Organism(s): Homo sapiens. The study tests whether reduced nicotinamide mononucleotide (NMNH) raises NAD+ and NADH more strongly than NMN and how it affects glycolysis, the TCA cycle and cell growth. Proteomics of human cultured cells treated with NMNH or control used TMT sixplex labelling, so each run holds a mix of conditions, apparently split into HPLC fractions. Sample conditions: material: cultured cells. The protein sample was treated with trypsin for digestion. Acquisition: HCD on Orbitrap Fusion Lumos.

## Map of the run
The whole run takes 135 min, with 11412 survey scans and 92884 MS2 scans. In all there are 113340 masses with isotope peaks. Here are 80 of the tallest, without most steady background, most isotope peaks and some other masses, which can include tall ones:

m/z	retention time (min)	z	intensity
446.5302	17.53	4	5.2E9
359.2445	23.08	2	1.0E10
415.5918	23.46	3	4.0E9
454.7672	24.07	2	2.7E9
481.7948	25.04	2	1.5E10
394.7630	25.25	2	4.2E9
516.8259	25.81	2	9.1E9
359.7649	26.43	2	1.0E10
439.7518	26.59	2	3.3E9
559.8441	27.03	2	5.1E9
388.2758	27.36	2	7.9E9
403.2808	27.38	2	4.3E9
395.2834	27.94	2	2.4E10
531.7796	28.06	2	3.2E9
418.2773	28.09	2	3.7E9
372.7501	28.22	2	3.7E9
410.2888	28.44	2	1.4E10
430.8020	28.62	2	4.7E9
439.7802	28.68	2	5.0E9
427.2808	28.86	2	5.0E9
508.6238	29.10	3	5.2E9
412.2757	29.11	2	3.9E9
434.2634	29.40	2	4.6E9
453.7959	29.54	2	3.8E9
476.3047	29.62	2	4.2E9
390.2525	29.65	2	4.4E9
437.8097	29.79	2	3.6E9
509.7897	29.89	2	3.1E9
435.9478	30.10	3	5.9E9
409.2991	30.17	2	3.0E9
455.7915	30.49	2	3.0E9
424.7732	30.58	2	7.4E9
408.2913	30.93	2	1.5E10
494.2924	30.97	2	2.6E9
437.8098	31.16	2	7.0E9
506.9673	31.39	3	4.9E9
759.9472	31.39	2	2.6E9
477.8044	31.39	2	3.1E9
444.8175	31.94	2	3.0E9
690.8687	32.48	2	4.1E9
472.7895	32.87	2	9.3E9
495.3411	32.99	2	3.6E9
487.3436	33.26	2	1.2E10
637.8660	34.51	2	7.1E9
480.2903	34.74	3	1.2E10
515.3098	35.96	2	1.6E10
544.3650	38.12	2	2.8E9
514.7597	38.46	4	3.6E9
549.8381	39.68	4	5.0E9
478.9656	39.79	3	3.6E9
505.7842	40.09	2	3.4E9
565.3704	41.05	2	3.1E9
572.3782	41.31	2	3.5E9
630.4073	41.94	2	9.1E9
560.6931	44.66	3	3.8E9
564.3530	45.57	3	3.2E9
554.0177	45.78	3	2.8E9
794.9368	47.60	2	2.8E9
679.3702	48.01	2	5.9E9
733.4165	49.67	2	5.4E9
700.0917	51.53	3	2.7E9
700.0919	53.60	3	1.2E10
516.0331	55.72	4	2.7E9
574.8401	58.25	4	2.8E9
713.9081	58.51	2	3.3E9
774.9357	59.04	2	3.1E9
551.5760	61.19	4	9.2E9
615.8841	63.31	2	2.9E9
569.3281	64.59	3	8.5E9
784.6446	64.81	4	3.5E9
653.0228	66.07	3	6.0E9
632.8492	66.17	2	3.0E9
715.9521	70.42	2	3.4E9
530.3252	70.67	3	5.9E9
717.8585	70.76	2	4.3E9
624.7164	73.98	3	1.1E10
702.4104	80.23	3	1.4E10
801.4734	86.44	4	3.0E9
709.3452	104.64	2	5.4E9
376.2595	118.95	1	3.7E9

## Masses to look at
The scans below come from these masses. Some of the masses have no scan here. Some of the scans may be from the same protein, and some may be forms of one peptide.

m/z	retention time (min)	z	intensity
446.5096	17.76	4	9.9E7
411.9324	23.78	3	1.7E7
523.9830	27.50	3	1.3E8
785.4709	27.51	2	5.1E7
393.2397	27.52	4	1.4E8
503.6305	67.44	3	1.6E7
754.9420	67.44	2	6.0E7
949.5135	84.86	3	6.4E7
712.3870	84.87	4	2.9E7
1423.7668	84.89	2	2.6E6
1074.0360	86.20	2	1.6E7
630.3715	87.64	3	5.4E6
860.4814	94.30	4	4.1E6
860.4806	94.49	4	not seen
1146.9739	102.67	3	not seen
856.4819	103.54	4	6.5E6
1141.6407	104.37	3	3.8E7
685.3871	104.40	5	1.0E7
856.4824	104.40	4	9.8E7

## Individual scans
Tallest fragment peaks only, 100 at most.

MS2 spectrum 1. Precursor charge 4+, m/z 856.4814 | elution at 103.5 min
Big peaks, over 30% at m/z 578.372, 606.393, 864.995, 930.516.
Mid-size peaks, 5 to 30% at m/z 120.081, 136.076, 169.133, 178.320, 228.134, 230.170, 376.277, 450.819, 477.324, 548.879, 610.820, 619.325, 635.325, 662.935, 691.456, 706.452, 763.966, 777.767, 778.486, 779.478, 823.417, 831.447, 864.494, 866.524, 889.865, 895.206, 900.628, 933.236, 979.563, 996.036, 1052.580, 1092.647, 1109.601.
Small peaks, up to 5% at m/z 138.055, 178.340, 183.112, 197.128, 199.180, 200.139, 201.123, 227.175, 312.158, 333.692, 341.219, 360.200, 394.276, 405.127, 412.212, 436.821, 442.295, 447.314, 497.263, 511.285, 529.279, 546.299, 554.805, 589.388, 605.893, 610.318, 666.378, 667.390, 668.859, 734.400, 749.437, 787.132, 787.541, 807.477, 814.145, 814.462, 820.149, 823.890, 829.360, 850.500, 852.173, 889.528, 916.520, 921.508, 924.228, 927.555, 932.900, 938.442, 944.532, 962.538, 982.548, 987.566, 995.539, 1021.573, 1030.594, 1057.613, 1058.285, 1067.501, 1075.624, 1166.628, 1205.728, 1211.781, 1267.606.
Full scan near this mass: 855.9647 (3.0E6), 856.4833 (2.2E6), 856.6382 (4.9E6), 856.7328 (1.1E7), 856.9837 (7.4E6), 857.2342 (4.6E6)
Assignment: (+229.16)-K(+229.16)ISIPVDISDSDMMLNIINSSITTK(+229.16)
Estimated confidence: 99%
Other contenders: n/a
Source protein: T-complex protein 1 subunit gamma (CCT3, P49368)
Peak assignments:
| m/z | ion |
|---|---|
| 169.133 | PV-CO internal |
| 183.112 | IS-H2O internal |
| 197.128 | PV internal |
| 199.180 | II-CO internal |
| 200.139 | LN-CO internal |
| 201.123 | IS internal |
| 227.175 | II internal |
| 228.134 | LN internal |
| 230.170 | tag ion |
| 312.158 | PVD internal |
| 341.219 | LNI internal |
| 376.277 | y1 |
| 394.276 | b3²⁺ |
| 405.127 | SDSD internal |
| 450.819 | b4²⁺ |
| 477.324 | y2 |
| 548.879 | b6²⁺ |
| 578.372 | y3 |
| 606.393 | b7²⁺ |
| 662.935 | b8²⁺ |
| 691.456 | y4 |
| 706.452 | b9²⁺ |
| 763.966 | b10²⁺ |
| 778.486 | y5 |
| 787.541 | b3 |
| 807.477 | b11²⁺ |
| 864.995 | b12²⁺ |
| 900.628 | b4 |
| 921.508 | b13-H2O²⁺ |
| 930.516 | b13²⁺ |
| 962.538 | y7-NH3 |
| 979.563 | y7 |
| 996.036 | b14²⁺ |
| 1052.580 | b15²⁺ |
| 1075.624 | y8-NH3 |
| 1092.647 | y8 |
| 1109.601 | b16²⁺ |
| 1205.728 | y9 |
| 1211.781 | b7 |

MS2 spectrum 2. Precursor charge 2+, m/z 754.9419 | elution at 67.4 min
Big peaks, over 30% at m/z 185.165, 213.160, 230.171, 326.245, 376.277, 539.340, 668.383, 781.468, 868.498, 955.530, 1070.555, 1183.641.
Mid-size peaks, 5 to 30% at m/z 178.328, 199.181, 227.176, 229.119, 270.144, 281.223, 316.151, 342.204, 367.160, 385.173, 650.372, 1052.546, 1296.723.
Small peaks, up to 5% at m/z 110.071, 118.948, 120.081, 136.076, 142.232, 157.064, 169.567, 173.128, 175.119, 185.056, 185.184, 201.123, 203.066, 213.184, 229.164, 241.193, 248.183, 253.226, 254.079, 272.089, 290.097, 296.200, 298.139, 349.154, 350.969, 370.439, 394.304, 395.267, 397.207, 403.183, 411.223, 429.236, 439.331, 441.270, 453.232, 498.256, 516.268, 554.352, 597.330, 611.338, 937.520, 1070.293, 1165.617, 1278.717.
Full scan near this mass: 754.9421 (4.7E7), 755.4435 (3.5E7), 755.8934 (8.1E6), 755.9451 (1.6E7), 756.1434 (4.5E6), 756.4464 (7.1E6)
Assignment: IVLLDSSLEYK(+229.16)
Estimated confidence: 99%
Other contenders: n/a
Source protein: T-complex protein 1 subunit gamma (CCT3, P49368)
Peak assignments:
| m/z | ion |
|---|---|
| 136.076 | imm Y |
| 173.128 | SL-CO internal |
| 185.056 | DS-H2O internal |
| 185.165 | a2 |
| 199.181 | LL-CO internal |
| 201.123 | SL internal |
| 203.066 | DS internal |
| 213.160 | b2 |
| 227.176 | LL internal |
| 229.119 | LD internal |
| 230.171 | tag ion |
| 272.089 | DSS-H2O internal |
| 290.097 | DSS internal |
| 298.139 | LDS-H2O internal |
| 316.151 | LDS internal |
| 326.245 | b3 |
| 342.204 | LLD internal |
| 376.277 | y1 |
| 403.183 | LDSS internal |
| 429.236 | LLDS internal |
| 439.331 | b4 |
| 441.270 | VLLD internal |
| 539.340 | y2 |
| 554.352 | b5 |
| 650.372 | y3-H2O |
| 668.383 | y3 |
| 781.468 | y4 |
| 868.498 | y5 |
| 937.520 | y6-H2O |
| 955.530 | y6 |
| 1052.546 | y7-H2O |
| 1070.555 | y7 |
| 1183.641 | y8 |
| 1278.717 | y9-H2O |
| 1296.723 | y9 |

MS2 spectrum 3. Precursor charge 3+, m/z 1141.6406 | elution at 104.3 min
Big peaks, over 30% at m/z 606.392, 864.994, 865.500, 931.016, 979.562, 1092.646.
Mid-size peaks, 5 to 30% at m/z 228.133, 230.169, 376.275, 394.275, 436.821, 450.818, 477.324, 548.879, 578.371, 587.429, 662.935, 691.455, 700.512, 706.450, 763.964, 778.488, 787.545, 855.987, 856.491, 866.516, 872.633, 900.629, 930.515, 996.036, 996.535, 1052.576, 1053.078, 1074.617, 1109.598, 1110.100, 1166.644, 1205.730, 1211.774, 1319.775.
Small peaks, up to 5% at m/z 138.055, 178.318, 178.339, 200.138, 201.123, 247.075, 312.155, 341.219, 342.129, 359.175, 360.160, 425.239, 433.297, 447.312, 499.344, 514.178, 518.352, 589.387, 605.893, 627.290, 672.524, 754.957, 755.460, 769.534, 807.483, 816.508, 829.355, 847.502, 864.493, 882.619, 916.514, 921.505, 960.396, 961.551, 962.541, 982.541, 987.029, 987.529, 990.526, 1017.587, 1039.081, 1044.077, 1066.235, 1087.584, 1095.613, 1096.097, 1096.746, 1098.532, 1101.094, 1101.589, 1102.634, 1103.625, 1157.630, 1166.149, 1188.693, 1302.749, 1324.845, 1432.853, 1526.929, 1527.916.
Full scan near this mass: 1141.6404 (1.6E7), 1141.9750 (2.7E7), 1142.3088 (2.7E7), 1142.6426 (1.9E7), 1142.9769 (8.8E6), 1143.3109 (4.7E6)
The same neutral mass as scan 1, at another charge. Shared peaks include scan 1's y1, y2, y3, y4, y5, y7, y8 and y9.
Assignment: (+229.16)-K(+229.16)ISIPVDISDSDMMLNIINSSITTK(+229.16)
Estimated confidence: 99%
Other contenders: n/a
Source protein: T-complex protein 1 subunit gamma (CCT3, P49368)
Peak assignments:
| m/z | ion |
|---|---|
| 200.138 | LN-CO internal |
| 201.123 | IS internal |
| 228.133 | LN internal |
| 230.169 | tag ion |
| 247.075 | DM internal |
| 312.155 | PVD internal |
| 341.219 | LNI internal |
| 359.175 | MLN internal |
| 376.275 | y1 |
| 394.275 | b3²⁺ |
| 425.239 | IPVD internal |
| 450.818 | b4²⁺ |
| 477.324 | y2 |
| 499.344 | b5²⁺ |
| 548.879 | b6²⁺ |
| 578.371 | y3 |
| 587.429 | b1 |
| 606.392 | b7²⁺ |
| 662.935 | b8²⁺ |
| 672.524 | a2 |
| 691.455 | y4 |
| 700.512 | b2 |
| 706.450 | b9²⁺ |
| 754.957 | b10-H2O²⁺ |
| 763.964 | b10²⁺ |
| 769.534 | b3-H2O |
| 778.488 | y5 |
| 787.545 | b3 |
| 807.483 | b11²⁺ |
| 847.502 | y6-H2O |
| 855.987 | b12-H2O²⁺ |
| 856.491 | b12-H2O²⁺ 13C |
| 864.994 | b12²⁺ |
| 865.500 | b12²⁺ 13C |
| 872.633 | a4 |
| 882.619 | b4-H2O |
| 900.629 | b4 |
| 921.505 | b13-H2O²⁺ |
| 930.515 | b13²⁺ |
| 931.016 | b13²⁺ 13C |
| 961.551 | y7-H2O |
| 962.541 | y7-NH3 |
| 979.562 | y7 |
| 987.029 | b14-H2O²⁺ |
| 987.529 | b14-NH3²⁺ |
| 996.036 | b14²⁺ |
| 996.535 | b14²⁺ 13C |
| 1052.576 | b15²⁺ |
| 1053.078 | b15²⁺ 13C |
| 1092.646 | y8 |
| 1096.746 | b6 |
| 1109.598 | b16²⁺ |
| 1110.100 | b16²⁺ 13C |
| 1157.630 | b17-NH3²⁺ |
| 1166.149 | b17²⁺ |
| 1188.693 | y9-NH3 |
| 1205.730 | y9 |
| 1211.774 | b7 |
| 1302.749 | y10-NH3 |
| 1319.775 | y10 |
| 1432.853 | y11 |
| 1526.929 | b10 |

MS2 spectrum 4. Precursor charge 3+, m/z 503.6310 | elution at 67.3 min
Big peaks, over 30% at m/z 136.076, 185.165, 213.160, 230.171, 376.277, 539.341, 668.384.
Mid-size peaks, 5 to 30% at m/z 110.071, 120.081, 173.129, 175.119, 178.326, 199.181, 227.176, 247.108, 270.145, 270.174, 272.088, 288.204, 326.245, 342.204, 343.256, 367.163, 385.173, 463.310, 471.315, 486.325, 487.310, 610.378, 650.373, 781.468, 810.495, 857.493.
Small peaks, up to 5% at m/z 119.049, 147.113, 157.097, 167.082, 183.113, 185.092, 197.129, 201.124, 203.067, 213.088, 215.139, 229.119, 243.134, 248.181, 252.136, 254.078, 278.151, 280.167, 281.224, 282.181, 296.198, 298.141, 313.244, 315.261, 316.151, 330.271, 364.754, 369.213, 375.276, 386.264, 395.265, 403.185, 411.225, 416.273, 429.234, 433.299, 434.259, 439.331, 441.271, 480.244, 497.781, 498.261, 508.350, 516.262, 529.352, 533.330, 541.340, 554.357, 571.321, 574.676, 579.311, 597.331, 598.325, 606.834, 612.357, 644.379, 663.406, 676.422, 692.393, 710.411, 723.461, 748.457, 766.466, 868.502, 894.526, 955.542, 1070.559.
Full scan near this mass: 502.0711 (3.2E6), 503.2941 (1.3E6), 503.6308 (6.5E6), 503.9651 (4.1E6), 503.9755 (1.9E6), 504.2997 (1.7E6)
The same neutral mass as scan 2, at another charge and at about the same time. The peaks in common include that scan's b5, y1, y2, y3, y4, y5, y6 and y7.
Assignment: IVLLDSSLEYK(+229.16)
Estimated confidence: 99%
Other contenders: n/a
Source protein: T-complex protein 1 subunit gamma (CCT3, P49368)
Peak assignments:
| m/z | ion |
|---|---|
| 136.076 | imm Y |
| 173.129 | SL-CO internal |
| 183.113 | SL-H2O internal |
| 185.165 | a2 |
| 199.181 | LL-CO internal |
| 201.124 | SL internal |
| 203.067 | DS internal |
| 213.160 | b2 |
| 215.139 | LE-CO internal |
| 227.176 | LL internal |
| 229.119 | LD internal |
| 230.171 | tag ion |
| 243.134 | LE internal |
| 270.174 | y2²⁺ |
| 298.141 | LDS-H2O internal |
| 316.151 | LDS internal |
| 326.245 | b3 |
| 342.204 | LLD internal |
| 376.277 | y1 |
| 403.185 | LDSS internal |
| 429.234 | LLDS internal |
| 439.331 | b4 |
| 441.271 | VLLD internal |
| 539.341 | y2 |
| 554.357 | b5 |
| 650.373 | y3-H2O |
| 668.384 | y3 |
| 710.411 | b7-H2O |
| 781.468 | y4 |
| 868.502 | y5 |
| 955.542 | y6 |
| 1070.559 | y7 |

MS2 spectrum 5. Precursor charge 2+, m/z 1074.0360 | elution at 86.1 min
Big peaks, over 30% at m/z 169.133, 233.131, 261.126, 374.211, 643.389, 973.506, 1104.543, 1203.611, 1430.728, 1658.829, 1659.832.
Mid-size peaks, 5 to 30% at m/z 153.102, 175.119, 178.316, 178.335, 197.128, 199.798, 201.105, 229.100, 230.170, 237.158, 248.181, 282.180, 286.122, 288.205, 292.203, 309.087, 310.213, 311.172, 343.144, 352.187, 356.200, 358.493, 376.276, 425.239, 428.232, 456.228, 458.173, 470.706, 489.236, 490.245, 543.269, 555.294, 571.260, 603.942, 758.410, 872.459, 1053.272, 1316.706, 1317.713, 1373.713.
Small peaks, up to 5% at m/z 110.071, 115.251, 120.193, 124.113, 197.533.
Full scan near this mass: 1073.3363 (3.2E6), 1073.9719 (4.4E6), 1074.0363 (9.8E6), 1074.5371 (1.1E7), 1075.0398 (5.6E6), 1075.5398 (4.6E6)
Assignment: M(+15.99)LLDPMGGIVMTNDGNAILR
Estimated confidence: 99%
Other contenders: n/a
Source protein: T-complex protein 1 subunit gamma (CCT3, P49368)
Peak assignments:
| m/z | ion |
|---|---|
| 175.119 | y1 |
| 197.128 | b2-CH4SO |
| 201.105 | PM-CO internal |
| 229.100 | PM internal |
| 233.131 | a2 |
| 261.126 | b2 |
| 286.122 | PMG internal |
| 288.205 | y2 |
| 310.213 | b3-CH4SO |
| 343.144 | PMGG internal |
| 356.200 | b3-H2O |
| 374.211 | b3 |
| 425.239 | b4-CH4SO |
| 456.228 | PMGGI internal |
| 489.236 | b4 |
| 555.294 | PMGGIV internal |
| 643.389 | y6 |
| 758.410 | y7 |
| 872.459 | y8 |
| 973.506 | y9 |
| 1104.543 | y10 |
| 1203.611 | y11 |
| 1316.706 | y12 |
| 1317.713 | y12 13C |
| 1373.713 | y13 |
| 1430.728 | y14 |
| 1658.829 | y16 |
| 1659.832 | y16 13C |

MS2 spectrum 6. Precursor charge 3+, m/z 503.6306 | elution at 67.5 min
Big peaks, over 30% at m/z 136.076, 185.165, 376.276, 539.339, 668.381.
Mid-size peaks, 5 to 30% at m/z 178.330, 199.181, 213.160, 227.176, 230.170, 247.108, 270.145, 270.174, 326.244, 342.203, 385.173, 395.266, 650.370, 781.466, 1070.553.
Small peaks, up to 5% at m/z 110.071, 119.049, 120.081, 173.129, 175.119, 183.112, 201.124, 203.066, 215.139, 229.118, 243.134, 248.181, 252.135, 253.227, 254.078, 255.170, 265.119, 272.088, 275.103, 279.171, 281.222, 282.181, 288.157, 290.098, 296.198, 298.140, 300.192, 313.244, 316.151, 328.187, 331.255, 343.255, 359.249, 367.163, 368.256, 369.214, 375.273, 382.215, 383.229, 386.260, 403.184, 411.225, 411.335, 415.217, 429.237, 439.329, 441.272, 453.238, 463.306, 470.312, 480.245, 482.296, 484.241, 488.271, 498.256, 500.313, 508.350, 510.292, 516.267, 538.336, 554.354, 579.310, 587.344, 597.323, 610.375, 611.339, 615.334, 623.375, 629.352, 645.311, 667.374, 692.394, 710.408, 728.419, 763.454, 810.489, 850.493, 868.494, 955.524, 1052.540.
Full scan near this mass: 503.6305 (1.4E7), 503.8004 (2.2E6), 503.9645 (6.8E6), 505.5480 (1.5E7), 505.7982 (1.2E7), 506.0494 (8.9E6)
Same neutral mass as scan 2, in a different charge state and at about the same time. The peaks in common include scan 2's b5, y1, y2, y3, y4, y5, y6 and y7.
Assignment: IVLLDSSLEYK(+229.16)
Estimated confidence: 99%
Other contenders: n/a
Source protein: T-complex protein 1 subunit gamma (CCT3, P49368)
Peak assignments:
| m/z | ion |
|---|---|
| 136.076 | imm Y |
| 173.129 | SL-CO internal |
| 183.112 | SL-H2O internal |
| 185.165 | a2 |
| 199.181 | LL-CO internal |
| 201.124 | SL internal |
| 203.066 | DS internal |
| 213.160 | b2 |
| 215.139 | LE-CO internal |
| 227.176 | LL internal |
| 229.118 | LD internal |
| 230.170 | tag ion |
| 243.134 | LE internal |
| 270.145 | SSL-H2O internal |
| 270.174 | y2²⁺ |
| 272.088 | DSS-H2O internal |
| 288.157 | SSL internal |
| 290.098 | DSS internal |
| 298.140 | LDS-H2O internal |
| 316.151 | LDS internal |
| 326.244 | b3 |
| 342.203 | LLD internal |
| 359.249 | y1-NH3 |
| 376.276 | y1 |
| 403.184 | LDSS internal |
| 411.335 | a4 |
| 429.237 | LLDS internal |
| 439.329 | b4 |
| 441.272 | VLLD internal |
| 539.339 | y2 |
| 554.354 | b5 |
| 623.375 | b6-H2O |
| 650.370 | y3-H2O |
| 668.381 | y3 |
| 710.408 | b7-H2O |
| 728.419 | b7 |
| 763.454 | y4-H2O |
| 781.466 | y4 |
| 850.493 | y5-H2O |
| 868.494 | y5 |
| 955.524 | y6 |
| 1052.540 | y7-H2O |
| 1070.553 | y7 |

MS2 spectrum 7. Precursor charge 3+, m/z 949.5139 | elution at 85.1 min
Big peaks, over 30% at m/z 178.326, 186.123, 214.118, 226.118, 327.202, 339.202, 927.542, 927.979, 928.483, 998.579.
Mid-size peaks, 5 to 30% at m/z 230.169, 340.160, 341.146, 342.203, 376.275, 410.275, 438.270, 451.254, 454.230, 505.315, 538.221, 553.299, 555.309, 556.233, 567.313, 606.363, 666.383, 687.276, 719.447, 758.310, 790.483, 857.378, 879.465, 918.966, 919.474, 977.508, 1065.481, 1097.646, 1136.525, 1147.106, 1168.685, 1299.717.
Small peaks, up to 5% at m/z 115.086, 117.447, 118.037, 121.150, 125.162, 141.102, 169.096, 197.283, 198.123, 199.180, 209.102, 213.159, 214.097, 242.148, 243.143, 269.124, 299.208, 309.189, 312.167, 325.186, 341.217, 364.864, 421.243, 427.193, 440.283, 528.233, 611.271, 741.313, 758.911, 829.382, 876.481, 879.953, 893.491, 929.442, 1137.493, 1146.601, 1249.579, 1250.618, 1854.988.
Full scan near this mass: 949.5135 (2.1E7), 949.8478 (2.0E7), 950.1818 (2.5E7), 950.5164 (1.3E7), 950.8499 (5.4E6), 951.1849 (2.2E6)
Assignment: NVLLDPQLVPGGGASEMAVAHALTEK(+229.16)
Estimated confidence: 99%
Other contenders: n/a
Source protein: T-complex protein 1 subunit gamma (CCT3, P49368)
Peak assignments:
| m/z | ion |
|---|---|
| 186.123 | a2 |
| 198.123 | PQ-CO internal |
| 209.102 | AH internal |
| 213.159 | VL internal |
| 214.118 | b2 |
| 226.118 | PQ internal |
| 230.169 | tag ion |
| 242.148 | QL internal |
| 269.124 | PGGG internal |
| 299.208 | a3 |
| 309.189 | b3-H2O |
| 327.202 | b3 |
| 339.202 | PQL internal |
| 340.160 | PGGGA internal |
| 341.146 | DPQ internal |
| 341.217 | QLV internal |
| 342.203 | LLD internal |
| 376.275 | y1 |
| 427.193 | PGGGAS internal |
| 438.270 | PQLV internal |
| 440.283 | b4 |
| 454.230 | LDPQ internal |
| 505.315 | y2 |
| 555.309 | b5 |
| 606.363 | y3 |
| 719.447 | y4 |
| 790.483 | y5 |
| 876.481 | b8-NH3 |
| 918.966 | y17-H2O²⁺ |
| 919.474 | y17-NH3²⁺ |
| 927.542 | y6 |
| 927.979 | y17²⁺ |
| 928.483 | y17²⁺ 13C |
| 977.508 | y18²⁺ |
| 998.579 | y7 |
| 1097.646 | y8 |
| 1146.601 | y21²⁺ |
| 1147.106 | y21²⁺ 13C |
| 1168.685 | y9 |
| 1299.717 | y10 |

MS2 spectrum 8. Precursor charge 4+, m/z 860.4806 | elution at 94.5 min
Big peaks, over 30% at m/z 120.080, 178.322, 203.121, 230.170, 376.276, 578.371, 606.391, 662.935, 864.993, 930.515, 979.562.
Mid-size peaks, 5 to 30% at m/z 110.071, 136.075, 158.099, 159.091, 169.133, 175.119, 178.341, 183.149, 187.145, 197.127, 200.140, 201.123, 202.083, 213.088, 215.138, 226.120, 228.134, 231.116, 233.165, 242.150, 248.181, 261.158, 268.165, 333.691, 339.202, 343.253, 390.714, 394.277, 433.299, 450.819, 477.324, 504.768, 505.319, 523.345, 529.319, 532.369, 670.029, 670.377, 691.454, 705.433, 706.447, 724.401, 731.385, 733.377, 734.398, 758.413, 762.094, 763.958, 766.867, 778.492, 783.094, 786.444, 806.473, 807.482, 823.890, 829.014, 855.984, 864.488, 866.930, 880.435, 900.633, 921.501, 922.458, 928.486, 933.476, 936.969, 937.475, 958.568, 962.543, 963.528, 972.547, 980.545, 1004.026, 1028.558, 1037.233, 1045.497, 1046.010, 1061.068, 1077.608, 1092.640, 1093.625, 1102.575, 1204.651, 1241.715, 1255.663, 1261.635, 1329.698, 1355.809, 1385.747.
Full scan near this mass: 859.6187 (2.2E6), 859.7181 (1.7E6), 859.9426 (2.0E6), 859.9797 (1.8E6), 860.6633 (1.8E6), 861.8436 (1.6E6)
Against scan 3, this peptide measures about 15.99 Da heavier. Recurring here: that scan's b13²⁺, y1, y2, y3, y4, y5, y7 and y8. Moved by the same mass, divided by the ion's charge: scan 3's b14²⁺ to 1004.026.
Assignment: (+229.16)-K(+229.16)ISIPVDISDSDMM(+15.99)LNIINSSITTK(+229.16)
Estimated confidence: 95%
Other contenders: (+229.16)-K(+229.16)ISIPVDISDSDM(+15.99)MLNIINSSITTK(+229.16), 5%
Source protein: T-complex protein 1 subunit gamma (CCT3, P49368)
Peak assignments for the first candidate:
| m/z | ion |
|---|---|
| 230.170 | tag ion |
| 376.276 | y1 |
| 394.277 | b3²⁺ |
| 450.819 | b4²⁺ |
| 477.324 | y2 |
| 578.371 | y3 |
| 606.391 | b7²⁺ |
| 662.935 | b8²⁺ |
| 691.454 | y4 |
| 706.447 | b9²⁺ |
| 763.958 | b10²⁺ |
| 778.492 | y5 |
| 807.482 | b11²⁺ |
| 855.984 | y13²⁺ |
| 864.993 | b12²⁺ |
| 900.633 | b4 |
| 921.501 | b13-H2O²⁺ |
| 930.515 | b13²⁺ |
| 962.543 | y7-NH3 |
| 979.562 | y7 |
| 1004.026 | b14²⁺ |
| 1092.640 | y8 |
| 1261.635 | y21-NH3²⁺ |

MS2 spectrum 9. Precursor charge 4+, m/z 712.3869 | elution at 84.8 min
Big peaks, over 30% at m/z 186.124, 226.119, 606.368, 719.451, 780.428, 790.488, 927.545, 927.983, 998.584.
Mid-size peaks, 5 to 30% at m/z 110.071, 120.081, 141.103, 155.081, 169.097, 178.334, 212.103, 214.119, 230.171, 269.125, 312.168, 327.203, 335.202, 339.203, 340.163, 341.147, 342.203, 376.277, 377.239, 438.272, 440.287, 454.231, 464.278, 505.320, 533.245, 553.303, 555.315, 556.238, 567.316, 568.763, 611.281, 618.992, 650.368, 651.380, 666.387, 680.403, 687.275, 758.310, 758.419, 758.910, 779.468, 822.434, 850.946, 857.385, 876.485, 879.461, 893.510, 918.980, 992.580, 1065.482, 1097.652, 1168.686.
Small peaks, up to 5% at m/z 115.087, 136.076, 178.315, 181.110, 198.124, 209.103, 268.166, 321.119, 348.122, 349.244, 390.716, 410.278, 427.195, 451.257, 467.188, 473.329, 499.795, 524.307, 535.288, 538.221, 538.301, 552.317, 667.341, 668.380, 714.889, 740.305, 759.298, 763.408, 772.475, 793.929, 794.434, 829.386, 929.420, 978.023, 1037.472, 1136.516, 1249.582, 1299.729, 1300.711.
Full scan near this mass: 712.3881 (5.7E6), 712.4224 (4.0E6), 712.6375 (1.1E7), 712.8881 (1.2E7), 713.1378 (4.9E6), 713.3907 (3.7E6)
Same neutral mass as scan 7, in a different charge state and at about the same time. Recurring here: that scan's y4, y5, y6, y7, y8, y9, y10 and y17²⁺.
Assignment: NVLLDPQLVPGGGASEMAVAHALTEK(+229.16)
Estimated confidence: 99%
Other contenders: n/a
Source protein: T-complex protein 1 subunit gamma (CCT3, P49368)
Peak assignments:
| m/z | ion |
|---|---|
| 110.071 | imm H |
| 155.081 | PG internal |
| 181.110 | AH-CO internal |
| 186.124 | a2 |
| 198.124 | PQ-CO internal |
| 209.103 | AH internal |
| 212.103 | PGG internal |
| 214.119 | b2 |
| 226.119 | PQ internal |
| 230.171 | tag ion |
| 269.125 | PGGG internal |
| 327.203 | b3 |
| 339.203 | PQL internal |
| 340.163 | PGGGA internal |
| 341.147 | DPQ internal |
| 342.203 | LLD internal |
| 348.122 | SEM internal |
| 376.277 | y1 |
| 427.195 | PGGGAS internal |
| 438.272 | PQLV internal |
| 440.287 | b4 |
| 454.231 | LDPQ internal |
| 464.278 | y6²⁺ |
| 499.795 | y7²⁺ |
| 505.320 | y2 |
| 555.315 | b5 |
| 606.368 | y3 |
| 618.992 | y17³⁺ |
| 650.368 | y10²⁺ |
| 714.889 | y11²⁺ |
| 719.451 | y4 |
| 772.475 | y5-H2O |
| 780.428 | b7 |
| 790.488 | y5 |
| 793.929 | y13²⁺ |
| 794.434 | y13²⁺ 13C |
| 822.434 | y14²⁺ |
| 850.946 | y15²⁺ |
| 876.485 | b8-NH3 |
| 879.461 | y16²⁺ |
| 893.510 | b8 |
| 918.980 | y17-H2O²⁺ |
| 927.545 | y6 |
| 927.983 | y17²⁺ |
| 992.580 | b9 |
| 998.584 | y7 |
| 1097.652 | y8 |
| 1168.686 | y9 |
| 1299.729 | y10 |

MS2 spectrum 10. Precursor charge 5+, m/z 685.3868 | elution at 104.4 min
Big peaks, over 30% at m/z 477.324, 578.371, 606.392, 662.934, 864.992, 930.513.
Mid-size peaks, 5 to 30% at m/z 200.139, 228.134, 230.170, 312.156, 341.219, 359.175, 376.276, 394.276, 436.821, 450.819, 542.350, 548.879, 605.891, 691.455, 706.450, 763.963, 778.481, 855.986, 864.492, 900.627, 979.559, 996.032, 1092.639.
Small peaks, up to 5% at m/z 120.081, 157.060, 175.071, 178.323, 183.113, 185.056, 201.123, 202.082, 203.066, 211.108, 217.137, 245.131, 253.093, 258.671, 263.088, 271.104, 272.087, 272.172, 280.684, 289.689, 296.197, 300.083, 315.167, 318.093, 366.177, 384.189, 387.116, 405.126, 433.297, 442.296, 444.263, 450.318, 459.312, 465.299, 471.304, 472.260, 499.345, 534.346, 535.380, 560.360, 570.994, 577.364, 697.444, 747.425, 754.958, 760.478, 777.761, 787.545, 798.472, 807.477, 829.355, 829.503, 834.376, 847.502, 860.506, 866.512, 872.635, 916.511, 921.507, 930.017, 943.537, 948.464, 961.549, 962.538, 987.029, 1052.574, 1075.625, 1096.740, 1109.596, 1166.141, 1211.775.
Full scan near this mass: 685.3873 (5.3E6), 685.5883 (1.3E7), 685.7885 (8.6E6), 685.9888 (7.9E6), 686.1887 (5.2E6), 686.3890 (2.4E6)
The same neutral mass as scan 1, at another charge. The peaks in common include scan 1's b16²⁺, y1, y2, y3, y4, y5, y7 and y8.
Assignment: (+229.16)-K(+229.16)ISIPVDISDSDMMLNIINSSITTK(+229.16)
Estimated confidence: 99%
Other contenders: n/a
Source protein: T-complex protein 1 subunit gamma (CCT3, P49368)
Peak assignments:
| m/z | ion |
|---|---|
| 157.060 | SS-H2O internal |
| 175.071 | SS internal |
| 183.113 | IS-H2O internal |
| 185.056 | SD-H2O internal |
| 200.139 | LN-CO internal |
| 201.123 | IS internal |
| 202.082 | NS internal |
| 203.066 | SD internal |
| 217.137 | ML-CO internal |
| 228.134 | LN internal |
| 230.170 | tag ion |
| 245.131 | ML internal |
| 263.088 | MM internal |
| 280.684 | y3-H2O²⁺ |
| 289.689 | y3²⁺ |
| 300.083 | DSD-H2O internal |
| 312.156 | PVD internal |
| 315.167 | INS internal |
| 318.093 | DSD internal |
| 341.219 | LNI internal |
| 359.175 | MLN internal |
| 376.276 | y1 |
| 394.276 | b3²⁺ |
| 405.126 | SDSD internal |
| 450.819 | b4²⁺ |
| 459.312 | y2-H2O |
| 472.260 | MLNI internal |
| 477.324 | y2 |
| 499.345 | b5²⁺ |
| 548.879 | b6²⁺ |
| 560.360 | y3-H2O |
| 578.371 | y3 |
| 606.392 | b7²⁺ |
| 662.934 | b8²⁺ |
| 691.455 | y4 |
| 697.444 | b9-H2O²⁺ |
| 706.450 | b9²⁺ |
| 754.958 | b10-H2O²⁺ |
| 760.478 | y5-H2O |
| 763.963 | b10²⁺ |
| 778.481 | y5 |
| 787.545 | b3 |
| 798.472 | b11-H2O²⁺ |
| 807.477 | b11²⁺ |
| 847.502 | y6-H2O |
| 855.986 | b12-H2O²⁺ |
| 864.992 | b12²⁺ |
| 872.635 | a4 |
| 900.627 | b4 |
| 921.507 | b13-H2O²⁺ |
| 930.513 | b13²⁺ |
| 961.549 | y7-H2O |
| 962.538 | y7-NH3 |
| 979.559 | y7 |
| 987.029 | b14-H2O²⁺ |
| 996.032 | b14²⁺ |
| 1052.574 | b15²⁺ |
| 1075.625 | y8-NH3 |
| 1092.639 | y8 |
| 1096.740 | b6 |
| 1109.596 | b16²⁺ |
| 1166.141 | b17²⁺ |
| 1211.775 | b7 |

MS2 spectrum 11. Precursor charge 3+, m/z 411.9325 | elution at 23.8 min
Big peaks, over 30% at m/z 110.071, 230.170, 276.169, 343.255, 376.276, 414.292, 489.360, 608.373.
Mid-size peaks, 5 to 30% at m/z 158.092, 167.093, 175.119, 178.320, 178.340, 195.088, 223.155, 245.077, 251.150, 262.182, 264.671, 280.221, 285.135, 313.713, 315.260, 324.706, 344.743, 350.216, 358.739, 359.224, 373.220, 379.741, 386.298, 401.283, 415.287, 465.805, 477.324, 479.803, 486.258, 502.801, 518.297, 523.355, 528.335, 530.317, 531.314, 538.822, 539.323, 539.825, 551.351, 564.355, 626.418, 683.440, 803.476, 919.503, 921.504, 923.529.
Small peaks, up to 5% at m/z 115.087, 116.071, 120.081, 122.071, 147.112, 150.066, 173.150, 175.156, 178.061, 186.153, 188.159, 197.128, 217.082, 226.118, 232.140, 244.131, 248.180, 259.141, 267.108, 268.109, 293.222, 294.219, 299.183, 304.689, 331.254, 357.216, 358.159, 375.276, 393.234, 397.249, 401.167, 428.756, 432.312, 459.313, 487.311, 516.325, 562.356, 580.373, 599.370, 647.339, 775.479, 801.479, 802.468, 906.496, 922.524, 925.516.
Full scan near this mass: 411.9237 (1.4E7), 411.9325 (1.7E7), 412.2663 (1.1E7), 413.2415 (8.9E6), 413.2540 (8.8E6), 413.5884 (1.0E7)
Assignment: (+229.16)-LAHGHLK(+229.16)
Estimated confidence: 98%
Other contenders: n/a
Source protein: Nesprin-2 (SYNE2, Q8WXH0)
Peak assignments:
| m/z | ion |
|---|---|
| 110.071 | imm H |
| 167.093 | HG-CO internal |
| 195.088 | HG internal |
| 223.155 | HL-CO internal |
| 230.170 | tag ion |
| 251.150 | HL internal |
| 304.689 | b4²⁺ |
| 313.713 | y3²⁺ |
| 315.260 | a1 |
| 343.255 | b1 |
| 373.220 | b5²⁺ |
| 376.276 | y1 |
| 386.298 | a2 |
| 414.292 | b2 |
| 489.360 | y2 |
| 523.355 | a3 |
| 551.351 | b3 |
| 580.373 | a4 |
| 608.373 | b4 |
| 626.418 | y3 |
| 683.440 | y4 |
| 803.476 | y5-NH3 |

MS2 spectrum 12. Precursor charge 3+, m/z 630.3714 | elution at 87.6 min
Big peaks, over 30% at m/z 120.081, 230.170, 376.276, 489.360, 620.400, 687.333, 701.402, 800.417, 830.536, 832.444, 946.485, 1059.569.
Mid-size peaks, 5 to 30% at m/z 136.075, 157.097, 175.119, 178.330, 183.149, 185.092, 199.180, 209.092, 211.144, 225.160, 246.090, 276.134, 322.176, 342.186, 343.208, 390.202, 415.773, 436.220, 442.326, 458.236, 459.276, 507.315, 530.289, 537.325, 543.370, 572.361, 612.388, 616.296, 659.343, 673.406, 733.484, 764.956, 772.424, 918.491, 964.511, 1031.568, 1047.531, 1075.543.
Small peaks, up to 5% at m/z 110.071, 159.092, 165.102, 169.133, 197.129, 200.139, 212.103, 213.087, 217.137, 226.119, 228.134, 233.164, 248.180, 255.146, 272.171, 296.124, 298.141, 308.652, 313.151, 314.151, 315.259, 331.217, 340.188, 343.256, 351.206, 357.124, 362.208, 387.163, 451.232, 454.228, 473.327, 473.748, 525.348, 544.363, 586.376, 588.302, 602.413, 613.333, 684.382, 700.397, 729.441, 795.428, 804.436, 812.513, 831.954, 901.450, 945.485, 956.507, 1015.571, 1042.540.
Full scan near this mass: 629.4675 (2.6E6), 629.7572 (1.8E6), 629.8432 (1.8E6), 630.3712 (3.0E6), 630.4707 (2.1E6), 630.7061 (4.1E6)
Assignment: (+229.16)-TQLEMNLPLMIK(+229.16)
Estimated confidence: 99%
Other contenders: n/a
Source protein: Nesprin-2 (SYNE2, Q8WXH0)
Peak assignments:
| m/z | ion |
|---|---|
| 183.149 | LP-CO internal |
| 200.139 | NL-CO internal |
| 211.144 | LP internal |
| 228.134 | NL internal |
| 230.170 | tag ion |
| 246.090 | MN internal |
| 331.217 | b1 |
| 342.186 | PLM internal |
| 376.276 | y1 |
| 415.773 | y5²⁺ |
| 459.276 | b2 |
| 489.360 | y2 |
| 544.363 | a3 |
| 572.361 | b3 |
| 620.400 | y3 |
| 673.406 | a4 |
| 684.382 | b4-NH3 |
| 701.402 | b4 |
| 733.484 | y4 |
| 830.536 | y5 |
| 832.444 | b5 |
| 918.491 | a6 |
| 946.485 | b6 |
| 1031.568 | a7 |
| 1042.540 | b7-NH3 |
| 1059.569 | b7 |

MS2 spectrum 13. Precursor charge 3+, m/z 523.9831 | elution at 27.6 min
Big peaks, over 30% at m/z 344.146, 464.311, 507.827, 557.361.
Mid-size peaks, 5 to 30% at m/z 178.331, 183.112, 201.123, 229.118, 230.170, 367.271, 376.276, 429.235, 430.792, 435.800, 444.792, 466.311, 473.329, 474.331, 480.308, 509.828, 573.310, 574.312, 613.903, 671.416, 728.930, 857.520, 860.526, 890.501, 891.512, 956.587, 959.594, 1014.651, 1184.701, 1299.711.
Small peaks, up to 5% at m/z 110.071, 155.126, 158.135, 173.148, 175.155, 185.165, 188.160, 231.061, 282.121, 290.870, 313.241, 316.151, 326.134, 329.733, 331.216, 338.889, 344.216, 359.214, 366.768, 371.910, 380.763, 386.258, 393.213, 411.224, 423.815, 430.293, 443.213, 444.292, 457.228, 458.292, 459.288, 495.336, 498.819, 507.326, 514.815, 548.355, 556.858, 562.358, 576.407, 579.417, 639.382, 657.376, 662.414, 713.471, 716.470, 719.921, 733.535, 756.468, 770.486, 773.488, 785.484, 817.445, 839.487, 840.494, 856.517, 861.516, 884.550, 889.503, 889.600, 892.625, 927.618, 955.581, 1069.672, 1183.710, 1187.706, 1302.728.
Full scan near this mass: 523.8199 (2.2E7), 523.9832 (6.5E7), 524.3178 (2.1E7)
Assignment: IDDIVSGHK(+229.16)K(+229.16)
Estimated confidence: 99%
Other contenders: n/a
Source protein: T-complex protein 1 subunit gamma (CCT3, P49368)
Peak assignments:
| m/z | ion |
|---|---|
| 110.071 | imm H |
| 201.123 | a2 |
| 229.118 | b2 |
| 230.170 | tag ion |
| 231.061 | DD internal |
| 282.121 | SGH internal |
| 316.151 | a3 |
| 326.134 | b3-H2O |
| 344.146 | b3 |
| 367.271 | y2²⁺ |
| 376.276 | y1 |
| 429.235 | a4 |
| 435.800 | y3²⁺ |
| 443.213 | DDIV internal |
| 457.228 | b4 |
| 464.311 | y4²⁺ |
| 498.819 | y5-H2O²⁺ |
| 507.827 | y5²⁺ |
| 548.355 | y6-H2O²⁺ |
| 557.361 | y6²⁺ |
| 613.903 | y7²⁺ |
| 639.382 | SGHK(+229.16) internal |
| 662.414 | y8-H2O²⁺ |
| 671.416 | y8²⁺ |
| 719.921 | y9-H2O²⁺ |
| 728.930 | y9²⁺ |
| 733.535 | y2 |
| 927.618 | y4 |
| 1014.651 | y5 |

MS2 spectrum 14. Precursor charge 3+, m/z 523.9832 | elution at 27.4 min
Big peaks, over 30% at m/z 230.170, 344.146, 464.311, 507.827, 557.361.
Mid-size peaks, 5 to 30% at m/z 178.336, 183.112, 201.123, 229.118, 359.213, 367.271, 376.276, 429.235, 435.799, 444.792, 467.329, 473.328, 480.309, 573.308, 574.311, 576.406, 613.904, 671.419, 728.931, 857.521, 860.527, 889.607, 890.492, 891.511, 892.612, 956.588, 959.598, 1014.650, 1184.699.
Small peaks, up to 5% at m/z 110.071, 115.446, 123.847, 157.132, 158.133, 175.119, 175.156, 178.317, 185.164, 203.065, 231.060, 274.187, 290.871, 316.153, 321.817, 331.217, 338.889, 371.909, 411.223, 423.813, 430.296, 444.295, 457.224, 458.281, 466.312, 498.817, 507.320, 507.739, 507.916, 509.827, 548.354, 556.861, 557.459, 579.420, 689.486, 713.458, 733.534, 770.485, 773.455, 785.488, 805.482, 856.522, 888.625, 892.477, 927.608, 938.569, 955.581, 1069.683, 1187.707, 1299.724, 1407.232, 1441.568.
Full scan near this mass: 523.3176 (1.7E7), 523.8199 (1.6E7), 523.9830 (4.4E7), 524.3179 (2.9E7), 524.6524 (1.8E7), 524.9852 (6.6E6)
The same precursor as scan 13 and at about the same time. The peaks in common include that scan's y4, y4²⁺, y5, y5²⁺, y6²⁺, y7²⁺, y8²⁺ and y9²⁺.
Assignment: IDDIVSGHK(+229.16)K(+229.16)
Estimated confidence: 99%
Other contenders: n/a
Source protein: T-complex protein 1 subunit gamma (CCT3, P49368)
Peak assignments:
| m/z | ion |
|---|---|
| 110.071 | imm H |
| 201.123 | a2 |
| 203.065 | DD-CO internal |
| 229.118 | b2 |
| 230.170 | tag ion |
| 231.060 | DD internal |
| 316.153 | a3 |
| 344.146 | b3 |
| 367.271 | y2²⁺ |
| 376.276 | y1 |
| 429.235 | a4 |
| 435.799 | y3²⁺ |
| 457.224 | b4 |
| 464.311 | y4²⁺ |
| 498.817 | y5-H2O²⁺ |
| 507.827 | y5²⁺ |
| 548.354 | y6-H2O²⁺ |
| 557.361 | y6²⁺ |
| 613.904 | y7²⁺ |
| 671.419 | y8²⁺ |
| 728.931 | y9²⁺ |
| 733.534 | y2 |
| 927.608 | y4 |
| 1014.650 | y5 |

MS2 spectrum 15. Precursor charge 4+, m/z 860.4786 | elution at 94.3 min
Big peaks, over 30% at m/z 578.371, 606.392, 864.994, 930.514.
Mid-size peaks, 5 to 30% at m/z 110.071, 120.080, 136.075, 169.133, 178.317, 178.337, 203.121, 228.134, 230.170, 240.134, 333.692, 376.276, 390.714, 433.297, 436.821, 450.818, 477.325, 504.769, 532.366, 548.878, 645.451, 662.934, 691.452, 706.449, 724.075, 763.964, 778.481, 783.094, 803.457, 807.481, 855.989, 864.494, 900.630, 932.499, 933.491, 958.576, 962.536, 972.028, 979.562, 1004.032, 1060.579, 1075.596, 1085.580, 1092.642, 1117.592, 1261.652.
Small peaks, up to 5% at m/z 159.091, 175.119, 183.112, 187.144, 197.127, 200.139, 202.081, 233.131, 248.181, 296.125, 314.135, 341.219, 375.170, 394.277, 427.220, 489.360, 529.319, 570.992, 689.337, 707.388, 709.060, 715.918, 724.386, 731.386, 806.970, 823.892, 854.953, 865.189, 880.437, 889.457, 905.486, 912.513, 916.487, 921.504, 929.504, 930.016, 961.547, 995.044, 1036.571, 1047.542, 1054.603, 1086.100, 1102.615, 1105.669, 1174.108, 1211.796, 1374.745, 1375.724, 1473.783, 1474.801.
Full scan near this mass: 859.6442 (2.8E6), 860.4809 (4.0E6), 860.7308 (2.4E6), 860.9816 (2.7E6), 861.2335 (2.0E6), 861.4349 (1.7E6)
Same precursor as scan 8 and at about the same time. The peaks in common include that scan's b14²⁺, y1, y2, y3, y4, y5, y7 and y8.
Assignment: (+229.16)-K(+229.16)ISIPVDISDSDMM(+15.99)LNIINSSITTK(+229.16)
Estimated confidence: 95%
Other contenders: (+229.16)-K(+229.16)ISIPVDISDSDM(+15.99)MLNIINSSITTK(+229.16), 5%
Source protein: T-complex protein 1 subunit gamma (CCT3, P49368)
Peak assignments for the first candidate:
| m/z | ion |
|---|---|
| 169.133 | PV-CO internal |
| 197.127 | PV internal |
| 200.139 | LN-CO internal |
| 202.081 | NS internal |
| 228.134 | LN internal |
| 230.170 | tag ion |
| 341.219 | LNI internal |
| 375.170 | M(+15.99)LN internal |
| 376.276 | y1 |
| 394.277 | b3²⁺ |
| 450.818 | b4²⁺ |
| 477.325 | y2 |
| 548.878 | b6²⁺ |
| 578.371 | y3 |
| 606.392 | b7²⁺ |
| 662.934 | b8²⁺ |
| 691.452 | y4 |
| 706.449 | b9²⁺ |
| 763.964 | b10²⁺ |
| 778.481 | y5 |
| 807.481 | b11²⁺ |
| 864.994 | b12²⁺ |
| 900.630 | b4 |
| 921.504 | b13-H2O²⁺ |
| 930.514 | b13²⁺ |
| 961.547 | y7-H2O |
| 962.536 | y7-NH3 |
| 979.562 | y7 |
| 1004.032 | b14²⁺ |
| 1060.579 | b15²⁺ |
| 1092.642 | y8 |
| 1117.592 | b16²⁺ |
| 1374.745 | b21²⁺ |

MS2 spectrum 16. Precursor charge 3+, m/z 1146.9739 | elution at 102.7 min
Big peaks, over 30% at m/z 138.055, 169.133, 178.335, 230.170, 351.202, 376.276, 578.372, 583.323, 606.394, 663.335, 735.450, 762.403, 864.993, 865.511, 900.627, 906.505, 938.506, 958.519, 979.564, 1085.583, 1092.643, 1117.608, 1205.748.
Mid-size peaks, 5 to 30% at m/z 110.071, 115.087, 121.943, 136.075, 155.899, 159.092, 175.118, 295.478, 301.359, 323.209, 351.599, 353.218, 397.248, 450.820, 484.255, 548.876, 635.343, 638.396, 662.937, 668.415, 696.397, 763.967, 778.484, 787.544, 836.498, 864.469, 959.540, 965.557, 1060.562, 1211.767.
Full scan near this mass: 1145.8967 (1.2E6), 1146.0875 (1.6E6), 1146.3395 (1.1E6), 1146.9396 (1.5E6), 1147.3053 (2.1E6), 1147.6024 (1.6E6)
Same neutral mass as scan 8, in a different charge state, but 8 min later. A modification may sit on another residue here, which would move the fragments between the two sites. Recurring here: scan 8's b8²⁺, b10²⁺, b12²⁺, y1, y3, y5, y7 and y8.
Assignment: (+229.16)-K(+229.16)ISIPVDISDSDM(+15.99)MLNIINSSITTK(+229.16)
Estimated confidence: 90%
Other contenders: (+229.16)-K(+229.16)ISIPVDISDSDMM(+15.99)LNIINSSITTK(+229.16), 5%
Source protein: T-complex protein 1 subunit gamma (CCT3, P49368)
Peak assignments for the first candidate:
| m/z | ion |
|---|---|
| 230.170 | tag ion |
| 376.276 | y1 |
| 397.248 | SIPV internal |
| 450.820 | b4²⁺ |
| 548.876 | b6²⁺ |
| 578.372 | y3 |
| 606.394 | b7²⁺ |
| 662.937 | b8²⁺ |
| 763.967 | b10²⁺ |
| 778.484 | y5 |
| 787.544 | b3 |
| 864.993 | b12²⁺ |
| 865.511 | y6 |
| 900.627 | b4 |
| 938.506 | b13²⁺ |
| 979.564 | y7 |
| 1060.562 | b15²⁺ |
| 1092.643 | y8 |
| 1117.608 | b16²⁺ |
| 1205.748 | y9 |
| 1211.767 | b7 |

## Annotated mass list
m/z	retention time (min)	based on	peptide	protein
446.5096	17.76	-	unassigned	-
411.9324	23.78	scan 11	(+229.16)-LAHGHLK(+229.16)	SYNE2
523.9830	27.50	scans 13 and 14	IDDIVSGHK(+229.16)K(+229.16)	CCT3
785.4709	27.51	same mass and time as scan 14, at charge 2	IDDIVSGHK(+229.16)K(+229.16)	CCT3
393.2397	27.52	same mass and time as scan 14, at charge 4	IDDIVSGHK(+229.16)K(+229.16)	CCT3
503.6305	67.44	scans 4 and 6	IVLLDSSLEYK(+229.16)	CCT3
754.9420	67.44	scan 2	IVLLDSSLEYK(+229.16)	CCT3
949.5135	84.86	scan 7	NVLLDPQLVPGGGASEMAVAHALTEK(+229.16)	CCT3
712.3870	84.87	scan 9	NVLLDPQLVPGGGASEMAVAHALTEK(+229.16)	CCT3
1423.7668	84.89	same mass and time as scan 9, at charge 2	NVLLDPQLVPGGGASEMAVAHALTEK(+229.16)	CCT3
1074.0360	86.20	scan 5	M(+15.99)LLDPMGGIVMTNDGNAILR	CCT3
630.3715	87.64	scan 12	(+229.16)-TQLEMNLPLMIK(+229.16)	SYNE2
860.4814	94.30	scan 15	(+229.16)-K(+229.16)ISIPVDISDSDMM(+15.99)LNIINSSITTK(+229.16) (site uncertain)	CCT3
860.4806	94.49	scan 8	(+229.16)-K(+229.16)ISIPVDISDSDMM(+15.99)LNIINSSITTK(+229.16) (site uncertain)	CCT3
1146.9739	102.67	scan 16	(+229.16)-K(+229.16)ISIPVDISDSDM(+15.99)MLNIINSSITTK(+229.16) (site uncertain)	CCT3
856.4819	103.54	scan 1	(+229.16)-K(+229.16)ISIPVDISDSDMMLNIINSSITTK(+229.16)	CCT3
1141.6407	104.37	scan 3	(+229.16)-K(+229.16)ISIPVDISDSDMMLNIINSSITTK(+229.16)	CCT3
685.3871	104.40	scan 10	(+229.16)-K(+229.16)ISIPVDISDSDMMLNIINSSITTK(+229.16)	CCT3
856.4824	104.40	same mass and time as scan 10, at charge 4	(+229.16)-K(+229.16)ISIPVDISDSDMMLNIINSSITTK(+229.16)	CCT3

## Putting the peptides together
- Scans 1, 2, 3, 4, 5, 6, 7, 8, 9, 10, 13, 14, 15 and 16: 5 peptides of T-complex protein 1 subunit gamma (CCT3, P49368). These scans cover residues 49-68, 139-163, 238-248, 400-425 and 519-528 of its 545 residues.
- Scans 11 and 12: 2 peptides of Nesprin-2 (SYNE2, Q8WXH0). These scans cover residues 665-676 and 4758-4764 of its 6885 residues.